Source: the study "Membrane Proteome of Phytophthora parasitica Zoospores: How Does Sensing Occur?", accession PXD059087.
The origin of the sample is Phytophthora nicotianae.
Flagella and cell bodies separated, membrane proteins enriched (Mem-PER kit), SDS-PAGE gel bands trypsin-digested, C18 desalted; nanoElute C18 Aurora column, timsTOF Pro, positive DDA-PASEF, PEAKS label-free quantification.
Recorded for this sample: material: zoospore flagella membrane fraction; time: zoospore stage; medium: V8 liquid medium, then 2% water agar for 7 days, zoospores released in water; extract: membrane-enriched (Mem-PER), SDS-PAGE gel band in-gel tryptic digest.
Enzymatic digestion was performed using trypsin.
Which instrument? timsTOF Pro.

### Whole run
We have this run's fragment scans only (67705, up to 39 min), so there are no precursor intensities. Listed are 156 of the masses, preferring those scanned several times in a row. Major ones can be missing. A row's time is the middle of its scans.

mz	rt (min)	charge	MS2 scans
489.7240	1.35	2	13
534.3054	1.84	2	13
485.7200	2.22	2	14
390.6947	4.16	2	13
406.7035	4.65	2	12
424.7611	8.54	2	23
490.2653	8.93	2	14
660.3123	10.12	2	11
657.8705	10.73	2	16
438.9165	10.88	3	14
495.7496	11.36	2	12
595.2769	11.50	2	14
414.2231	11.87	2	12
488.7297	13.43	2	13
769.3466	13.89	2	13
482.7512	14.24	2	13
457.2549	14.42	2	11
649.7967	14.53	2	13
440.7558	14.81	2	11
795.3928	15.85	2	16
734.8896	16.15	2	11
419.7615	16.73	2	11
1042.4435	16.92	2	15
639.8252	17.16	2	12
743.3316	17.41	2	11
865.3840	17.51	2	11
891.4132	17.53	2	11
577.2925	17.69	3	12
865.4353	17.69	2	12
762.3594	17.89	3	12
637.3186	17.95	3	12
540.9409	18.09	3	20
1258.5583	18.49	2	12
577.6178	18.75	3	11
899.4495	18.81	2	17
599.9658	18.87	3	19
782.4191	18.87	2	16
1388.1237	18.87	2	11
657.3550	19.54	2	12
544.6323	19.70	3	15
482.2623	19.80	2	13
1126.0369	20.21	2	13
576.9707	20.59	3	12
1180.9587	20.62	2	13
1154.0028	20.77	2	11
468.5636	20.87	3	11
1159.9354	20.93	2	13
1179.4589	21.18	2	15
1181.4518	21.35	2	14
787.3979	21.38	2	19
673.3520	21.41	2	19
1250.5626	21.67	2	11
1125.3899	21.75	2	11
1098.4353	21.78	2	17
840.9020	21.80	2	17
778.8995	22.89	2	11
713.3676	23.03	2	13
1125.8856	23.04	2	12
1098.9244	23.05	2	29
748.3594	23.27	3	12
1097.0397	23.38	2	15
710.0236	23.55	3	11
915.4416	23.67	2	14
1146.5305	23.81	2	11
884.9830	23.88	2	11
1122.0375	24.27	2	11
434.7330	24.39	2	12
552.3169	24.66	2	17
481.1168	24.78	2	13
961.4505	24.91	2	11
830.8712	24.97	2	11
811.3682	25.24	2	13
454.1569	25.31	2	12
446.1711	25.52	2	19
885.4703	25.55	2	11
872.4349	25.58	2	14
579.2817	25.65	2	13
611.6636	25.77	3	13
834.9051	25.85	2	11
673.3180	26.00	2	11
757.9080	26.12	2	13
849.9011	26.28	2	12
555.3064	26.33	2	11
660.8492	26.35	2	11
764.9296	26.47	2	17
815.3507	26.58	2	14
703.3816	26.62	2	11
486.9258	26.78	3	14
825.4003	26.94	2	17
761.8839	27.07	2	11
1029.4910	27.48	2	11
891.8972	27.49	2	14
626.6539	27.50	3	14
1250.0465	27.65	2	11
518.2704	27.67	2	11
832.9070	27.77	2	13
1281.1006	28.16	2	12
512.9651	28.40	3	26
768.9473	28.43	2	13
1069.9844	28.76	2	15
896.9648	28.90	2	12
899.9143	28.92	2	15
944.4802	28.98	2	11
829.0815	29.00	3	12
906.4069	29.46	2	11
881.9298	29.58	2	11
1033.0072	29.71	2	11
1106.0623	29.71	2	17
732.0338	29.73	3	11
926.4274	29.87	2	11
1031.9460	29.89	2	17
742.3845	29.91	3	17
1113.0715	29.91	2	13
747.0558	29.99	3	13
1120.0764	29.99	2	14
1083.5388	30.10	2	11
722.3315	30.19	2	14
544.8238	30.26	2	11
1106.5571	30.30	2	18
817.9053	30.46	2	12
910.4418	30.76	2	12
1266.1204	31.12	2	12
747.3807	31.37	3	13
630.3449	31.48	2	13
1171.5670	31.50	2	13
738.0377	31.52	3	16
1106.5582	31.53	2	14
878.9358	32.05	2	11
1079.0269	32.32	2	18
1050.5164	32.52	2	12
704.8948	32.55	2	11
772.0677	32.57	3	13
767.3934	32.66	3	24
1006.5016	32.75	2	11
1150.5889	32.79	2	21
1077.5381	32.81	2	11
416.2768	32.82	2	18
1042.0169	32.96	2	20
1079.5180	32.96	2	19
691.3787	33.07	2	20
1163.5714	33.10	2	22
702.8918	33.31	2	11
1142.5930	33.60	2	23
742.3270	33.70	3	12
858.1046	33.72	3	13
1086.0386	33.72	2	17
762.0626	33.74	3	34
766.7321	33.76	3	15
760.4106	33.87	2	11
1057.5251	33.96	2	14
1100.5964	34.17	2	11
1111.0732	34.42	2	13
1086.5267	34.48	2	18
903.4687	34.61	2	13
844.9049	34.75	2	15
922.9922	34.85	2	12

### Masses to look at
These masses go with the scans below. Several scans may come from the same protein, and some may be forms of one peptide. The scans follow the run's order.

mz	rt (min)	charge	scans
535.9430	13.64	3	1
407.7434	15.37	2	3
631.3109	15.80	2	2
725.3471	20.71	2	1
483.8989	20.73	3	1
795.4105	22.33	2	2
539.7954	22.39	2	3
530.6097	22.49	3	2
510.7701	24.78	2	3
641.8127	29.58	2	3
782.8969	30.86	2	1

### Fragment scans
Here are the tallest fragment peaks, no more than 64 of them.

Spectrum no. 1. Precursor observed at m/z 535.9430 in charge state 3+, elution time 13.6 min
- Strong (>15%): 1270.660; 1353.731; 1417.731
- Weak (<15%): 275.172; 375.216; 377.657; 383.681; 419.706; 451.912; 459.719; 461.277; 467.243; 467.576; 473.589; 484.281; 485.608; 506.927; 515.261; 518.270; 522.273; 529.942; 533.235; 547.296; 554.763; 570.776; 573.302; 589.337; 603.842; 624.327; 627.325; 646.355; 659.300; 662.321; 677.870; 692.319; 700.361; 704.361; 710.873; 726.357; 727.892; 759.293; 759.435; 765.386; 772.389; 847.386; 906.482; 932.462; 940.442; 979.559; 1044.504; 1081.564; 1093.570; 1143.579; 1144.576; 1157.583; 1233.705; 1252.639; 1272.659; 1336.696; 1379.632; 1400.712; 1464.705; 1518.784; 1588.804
Interpretation: STFINHM[+15.9949]LGQSVQK [confident, 99%]
From: Dynamin N-terminal domain-containing protein (L914_15377, W2KKJ3)
Fragment ions: 1417.73: y12, 1270.66: y11, 1353.73: y12-CH4SO, 1518.78: y13, 1157.58: y10, 646.36: y6, 1252.64: y11-H2O, 1400.71: y12-NH3, 522.27: y9^2+, 461.28: y4, 759.44: y7, 589.34: y5, 627.33: y11-NH3^2+, 906.48: y8, 847.39: b7, 529.94: precursor-H2O^3+, 570.78: y10-NH3^2+, 700.36: y12-H2O^2+, 275.17: y2

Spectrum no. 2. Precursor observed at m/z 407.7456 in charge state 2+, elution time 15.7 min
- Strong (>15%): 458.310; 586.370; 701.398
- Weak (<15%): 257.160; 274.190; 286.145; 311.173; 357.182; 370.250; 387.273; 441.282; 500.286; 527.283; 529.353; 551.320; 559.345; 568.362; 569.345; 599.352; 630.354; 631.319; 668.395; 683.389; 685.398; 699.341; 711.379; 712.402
Interpretation: LDGAALVR [confident, 99%]
From: Dynamin N-terminal domain-containing protein (L914_15377, W2KKJ3)
Fragment ions: 701.40: y7, 586.37: y6, 458.31: y4, 683.39: y7-H2O, 387.27: y3, 286.15: b3, 529.35: y5, 569.35: y6-NH3, 370.25: y3-NH3, 441.28: y4-NH3, 357.18: b4, 274.19: y2, 257.16: y2-NH3

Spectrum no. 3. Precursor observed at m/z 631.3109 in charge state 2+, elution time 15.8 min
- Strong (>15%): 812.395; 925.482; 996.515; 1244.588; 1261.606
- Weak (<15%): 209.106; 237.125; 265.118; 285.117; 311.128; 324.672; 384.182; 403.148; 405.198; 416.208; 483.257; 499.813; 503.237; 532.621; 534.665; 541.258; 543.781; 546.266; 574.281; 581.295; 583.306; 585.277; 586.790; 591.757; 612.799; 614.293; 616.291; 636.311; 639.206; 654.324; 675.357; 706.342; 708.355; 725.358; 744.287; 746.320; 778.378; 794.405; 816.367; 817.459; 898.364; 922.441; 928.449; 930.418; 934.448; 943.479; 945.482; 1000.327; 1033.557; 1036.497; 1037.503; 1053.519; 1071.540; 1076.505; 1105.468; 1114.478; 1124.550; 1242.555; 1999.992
Interpretation: HAQFGFGDVQR [likely, 65%]
From: Dynamin N-terminal domain-containing protein (L914_15377, W2KKJ3), if the peptide is right
Fragment ions: 1053.52: y9, 1124.55: y10, 778.38: y7, 209.11: b2, 1036.50: y9-NH3, 541.26: b5

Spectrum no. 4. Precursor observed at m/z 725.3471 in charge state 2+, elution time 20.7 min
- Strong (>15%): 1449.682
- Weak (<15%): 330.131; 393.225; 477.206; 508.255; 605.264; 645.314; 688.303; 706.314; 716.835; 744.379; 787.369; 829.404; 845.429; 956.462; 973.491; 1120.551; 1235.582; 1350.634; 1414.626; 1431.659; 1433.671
Interpretation: VDDFQTVHDFAR [confident, 99%]
From: Dynamin N-terminal domain-containing protein (L914_15377, W2KKJ3)
Fragment ions: 1449.68: precursor, 645.31: y5, 845.43: y7, 1350.63: y11, 973.49: y8, 1235.58: y10, 744.38: y6, 1120.55: y9, 508.26: y4, 605.26: b5, 688.30: b6-H2O, 706.31: b6, 330.13: b3, 393.23: y3, 787.37: b7-H2O, 716.84: precursor-NH3^2+, 956.46: y8-NH3, 477.21: b4

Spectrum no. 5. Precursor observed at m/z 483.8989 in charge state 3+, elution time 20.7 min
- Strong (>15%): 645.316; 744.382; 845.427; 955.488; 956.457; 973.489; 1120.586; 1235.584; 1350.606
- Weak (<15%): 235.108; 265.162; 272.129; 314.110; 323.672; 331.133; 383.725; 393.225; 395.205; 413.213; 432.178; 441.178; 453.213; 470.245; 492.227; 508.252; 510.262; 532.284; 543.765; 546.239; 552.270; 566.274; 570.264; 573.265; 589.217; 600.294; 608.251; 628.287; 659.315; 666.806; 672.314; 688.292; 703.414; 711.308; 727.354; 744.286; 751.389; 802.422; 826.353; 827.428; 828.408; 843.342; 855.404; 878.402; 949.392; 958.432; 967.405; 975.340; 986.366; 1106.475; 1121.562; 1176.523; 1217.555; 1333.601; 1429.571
Same neutral mass as scan 4, in a different charge state and at about the same time. Recurring here: scan 4's y3, y4, y5, y6, y7, y8, y10 and y11.
Interpretation: VDDFQTVHDFAR [confident, 99%]
From: Dynamin N-terminal domain-containing protein (L914_15377, W2KKJ3)
Fragment ions: 1350.61: y11, 845.43: y7, 1235.58: y10, 645.32: y5, 744.38: y6, 973.49: y8, 956.46: y8-NH3, 508.25: y4, 393.23: y3, 828.41: y7-NH3, 666.81: y11-H2O^2+, 552.27: y9-NH3^2+, 628.29: y5-NH3, 727.35: y6-NH3, 453.21: internal TVHD, 688.29: b6-H2O

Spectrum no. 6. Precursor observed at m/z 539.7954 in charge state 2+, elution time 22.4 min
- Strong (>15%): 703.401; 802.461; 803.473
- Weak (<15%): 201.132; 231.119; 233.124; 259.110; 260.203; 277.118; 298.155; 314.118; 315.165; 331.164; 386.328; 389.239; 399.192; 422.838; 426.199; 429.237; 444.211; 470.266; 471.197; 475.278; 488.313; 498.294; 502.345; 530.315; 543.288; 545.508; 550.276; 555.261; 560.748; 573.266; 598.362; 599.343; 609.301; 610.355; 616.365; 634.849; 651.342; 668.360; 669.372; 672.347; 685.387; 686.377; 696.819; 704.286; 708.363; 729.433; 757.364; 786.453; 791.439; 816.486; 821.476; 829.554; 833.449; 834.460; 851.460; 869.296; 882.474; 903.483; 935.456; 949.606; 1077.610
Interpretation: EFVSQVELK [confident, 99%]
From: Dynamin N-terminal domain-containing protein (L914_15377, W2KKJ3)
Fragment ions: 703.40: y6, 802.46: y7, 488.31: y4, 616.37: y5, 686.38: y6-NH3, 444.21: internal SQVE, 259.11: b2-H2O, 598.36: y5-H2O, 389.24: y3, 277.12: b2, 573.27: b5-H2O, 475.28: y8^2+, 685.39: y6-H2O, 672.35: b6-H2O, 315.17: internal VSQ, 599.34: y5-NH3

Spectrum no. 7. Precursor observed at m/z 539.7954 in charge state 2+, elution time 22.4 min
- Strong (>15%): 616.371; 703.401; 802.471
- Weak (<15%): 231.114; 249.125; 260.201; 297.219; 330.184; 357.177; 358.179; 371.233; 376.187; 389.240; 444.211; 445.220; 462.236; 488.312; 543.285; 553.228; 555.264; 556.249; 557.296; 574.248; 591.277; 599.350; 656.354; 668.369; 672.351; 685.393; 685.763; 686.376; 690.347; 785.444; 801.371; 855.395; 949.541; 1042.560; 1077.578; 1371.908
Same precursor as scan 6 and at about the same time. Shared peaks include scan 6's y3, y4, y5, y6 and y7.
Interpretation: EFVSQVELK [confident, 99%]
From: Dynamin N-terminal domain-containing protein (L914_15377, W2KKJ3)
Fragment ions: 703.40: y6, 802.47: y7, 616.37: y5, 488.31: y4, 444.21: internal SQVE, 686.38: y6-NH3, 371.23: y3-H2O, 389.24: y3, 249.13: a2, 358.18: b3-H2O, 949.54: y8, 260.20: y2, 685.39: y6-H2O, 801.37: b7-H2O, 599.35: y5-NH3, 785.44: y7-NH3, 462.24: internal FVSQ, 690.35: b6, 357.18: internal QVE, 376.19: b3, 574.25: b5-NH3, 591.28: b5

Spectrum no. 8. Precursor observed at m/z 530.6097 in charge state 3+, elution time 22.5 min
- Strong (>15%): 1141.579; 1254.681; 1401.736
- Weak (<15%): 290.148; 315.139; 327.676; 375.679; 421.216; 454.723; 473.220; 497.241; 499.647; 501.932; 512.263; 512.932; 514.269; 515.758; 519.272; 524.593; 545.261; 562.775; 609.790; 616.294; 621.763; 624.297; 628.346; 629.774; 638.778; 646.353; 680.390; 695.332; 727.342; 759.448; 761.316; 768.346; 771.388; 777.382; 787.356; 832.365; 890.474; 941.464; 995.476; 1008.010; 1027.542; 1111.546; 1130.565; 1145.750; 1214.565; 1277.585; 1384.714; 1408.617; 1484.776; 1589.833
Relative to scan 1, this peptide measures about 16.00 Da lighter. Recurring here: scan 1's y6 and y7. Moved by the same mass, divided by the ion's charge: scan 1's y8 to 890.47, y9^2+ to 514.27, y10 to 1141.58, y11 to 1254.68, y12 to 1401.74.
Interpretation: STFINHMLGQSVQK [confident, 99%]
From: Dynamin N-terminal domain-containing protein (L914_15377, W2KKJ3)
Fragment ions: 1401.74: y12, 1141.58: y10, 1254.68: y11, 890.47: y8, 759.45: y7, 646.35: y6, 628.35: y6-H2O, 1384.71: y12-NH3, 1027.54: y9, 512.26: internal FINH, 1484.78: y13-H2O, 1111.55: b10-H2O, 545.26: b5-H2O, 562.78: y10-NH3^2+, 514.27: y9^2+

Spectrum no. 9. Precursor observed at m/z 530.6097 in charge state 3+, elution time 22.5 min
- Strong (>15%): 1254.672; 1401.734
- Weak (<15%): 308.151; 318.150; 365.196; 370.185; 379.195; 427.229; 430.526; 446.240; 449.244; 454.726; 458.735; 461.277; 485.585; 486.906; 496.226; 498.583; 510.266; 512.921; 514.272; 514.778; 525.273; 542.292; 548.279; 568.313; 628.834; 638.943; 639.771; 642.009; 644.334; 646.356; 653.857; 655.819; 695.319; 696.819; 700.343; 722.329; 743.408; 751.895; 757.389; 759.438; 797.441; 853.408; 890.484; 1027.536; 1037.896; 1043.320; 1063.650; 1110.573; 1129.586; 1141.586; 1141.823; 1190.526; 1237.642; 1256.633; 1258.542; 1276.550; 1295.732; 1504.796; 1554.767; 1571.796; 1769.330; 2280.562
The same precursor as scan 8 and at about the same time. The peaks in common include that scan's y6, y7, y8, y9, y9^2+, y10, y11 and y12.
Interpretation: STFINHMLGQSVQK [confident, 99%]
From: Dynamin N-terminal domain-containing protein (L914_15377, W2KKJ3)
Fragment ions: 1401.73: y12, 1254.67: y11, 1141.59: y10, 759.44: y7, 890.48: y8, 1237.64: y11-NH3, 700.34: b6, 646.36: y6, 751.90: y13^2+, 318.15: b3-H2O, 514.27: y9^2+, 461.28: y4, 365.20: internal INH, 449.24: b4, 1027.54: y9

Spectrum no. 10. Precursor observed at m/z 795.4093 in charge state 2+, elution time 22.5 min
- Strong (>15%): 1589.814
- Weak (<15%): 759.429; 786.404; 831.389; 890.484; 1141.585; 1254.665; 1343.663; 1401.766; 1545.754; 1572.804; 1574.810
Same neutral mass as scan 8, in a different charge state and at about the same time. Recurring here: scan 8's y8, y10 and y11.
Interpretation: STFINHMLGQSVQK [probable, 90%]
From: Dynamin N-terminal domain-containing protein (L914_15377, W2KKJ3)
Fragment ions: 1589.81: precursor, 1141.59: y10, 890.48: y8, 786.40: precursor-H2O^2+, 759.43: y7, 1254.67: y11, 831.39: b7

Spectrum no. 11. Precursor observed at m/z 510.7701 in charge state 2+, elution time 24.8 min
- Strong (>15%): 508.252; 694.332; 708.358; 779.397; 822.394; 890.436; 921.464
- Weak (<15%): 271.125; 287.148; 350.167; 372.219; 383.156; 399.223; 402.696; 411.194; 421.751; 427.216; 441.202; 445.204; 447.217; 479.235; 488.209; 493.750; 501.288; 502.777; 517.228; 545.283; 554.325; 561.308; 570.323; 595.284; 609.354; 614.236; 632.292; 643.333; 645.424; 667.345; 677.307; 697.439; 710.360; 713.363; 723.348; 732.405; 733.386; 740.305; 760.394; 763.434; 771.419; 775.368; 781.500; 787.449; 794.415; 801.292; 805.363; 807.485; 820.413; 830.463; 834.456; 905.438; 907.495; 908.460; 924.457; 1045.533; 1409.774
Interpretation: VVQWFADR [confident, 99%]
From: Dynamin N-terminal domain-containing protein (L914_15377, W2KKJ3)
Fragment ions: 822.39: y6, 694.33: y5, 508.25: y4, 921.46: y7, 805.36: y6-NH3, 402.70: y6-H2O^2+, 677.31: y5-NH3, 713.36: b6-H2O, 643.33: b5-NH3

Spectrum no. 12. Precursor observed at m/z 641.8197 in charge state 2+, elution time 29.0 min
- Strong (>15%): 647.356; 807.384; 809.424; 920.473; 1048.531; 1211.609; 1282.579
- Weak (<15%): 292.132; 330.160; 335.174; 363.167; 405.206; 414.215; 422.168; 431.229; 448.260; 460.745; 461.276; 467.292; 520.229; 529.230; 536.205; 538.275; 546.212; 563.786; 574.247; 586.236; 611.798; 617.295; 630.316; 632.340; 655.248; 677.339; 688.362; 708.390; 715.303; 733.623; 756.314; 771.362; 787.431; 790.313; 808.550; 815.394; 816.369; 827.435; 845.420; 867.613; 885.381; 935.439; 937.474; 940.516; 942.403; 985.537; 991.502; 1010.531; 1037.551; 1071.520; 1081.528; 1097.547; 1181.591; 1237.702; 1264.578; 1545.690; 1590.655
Interpretation: AYGALC[+57.0215]WNLSK [confident, 99%]
From: Dynamin N-terminal domain-containing protein (L914_15377, W2KKJ3)
Fragment ions: 1048.53: y9, 807.38: y6, 920.47: y7, 647.36: y5, 1211.61: y10, 991.50: y8, 335.17: a4, 292.13: b3, 574.25: internal LC[+57.0215]WN, 630.32: y5-NH3, 461.28: y4, 363.17: b4, 460.75: y7^2+, 414.22: internal WNL

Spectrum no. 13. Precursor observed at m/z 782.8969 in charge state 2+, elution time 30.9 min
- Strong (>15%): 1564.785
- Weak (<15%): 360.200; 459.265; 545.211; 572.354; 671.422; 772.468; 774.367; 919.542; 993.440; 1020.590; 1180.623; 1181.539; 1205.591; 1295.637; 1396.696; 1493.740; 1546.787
Interpretation: APTDC[+57.0215]TFTVLVGGAR [confident, 99%]
From: Dynamin N-terminal domain-containing protein (L914_15377, W2KKJ3)
Fragment ions: 1564.79: precursor, 1493.74: y14, 919.54: y9, 772.47: y8, 572.35: y6, 1396.70: y13, 1020.59: y10, 671.42: y7, 1180.62: y11, 545.21: b5, 360.20: y4, 1205.59: b11, 993.44: b9, 459.27: y5, 1295.64: y12

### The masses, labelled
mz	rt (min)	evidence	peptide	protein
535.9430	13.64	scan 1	STFINHM[+15.9949]LGQSVQK	Dynamin N-terminal domain-containing protein (W2KKJ3)
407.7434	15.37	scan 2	LDGAALVR	Dynamin N-terminal domain-containing protein (W2KKJ3)
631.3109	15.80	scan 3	HAQFGFGDVQR (uncertain)	Dynamin N-terminal domain-containing protein (W2KKJ3), if the peptide is right
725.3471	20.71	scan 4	VDDFQTVHDFAR	Dynamin N-terminal domain-containing protein (W2KKJ3)
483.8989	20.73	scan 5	VDDFQTVHDFAR	Dynamin N-terminal domain-containing protein (W2KKJ3)
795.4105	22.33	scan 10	STFINHMLGQSVQK	Dynamin N-terminal domain-containing protein (W2KKJ3)
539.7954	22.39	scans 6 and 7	EFVSQVELK	Dynamin N-terminal domain-containing protein (W2KKJ3)
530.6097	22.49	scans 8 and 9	STFINHMLGQSVQK	Dynamin N-terminal domain-containing protein (W2KKJ3)
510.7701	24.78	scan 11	VVQWFADR	Dynamin N-terminal domain-containing protein (W2KKJ3)
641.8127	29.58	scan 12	AYGALC[+57.0215]WNLSK	Dynamin N-terminal domain-containing protein (W2KKJ3)
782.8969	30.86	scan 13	APTDC[+57.0215]TFTVLVGGAR	Dynamin N-terminal domain-containing protein (W2KKJ3)

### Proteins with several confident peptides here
- Scans 1, 2, 4, 5, 6, 7, 8, 9, 10, 11, 12 and 13: 7 peptides of Dynamin N-terminal domain-containing protein (L914_15377, W2KKJ3). These scans cover residues 64-77, 81-95, 99-106, 122-130, 173-180 and 221-243 of its 562 residues. Scan 3 may belong here too.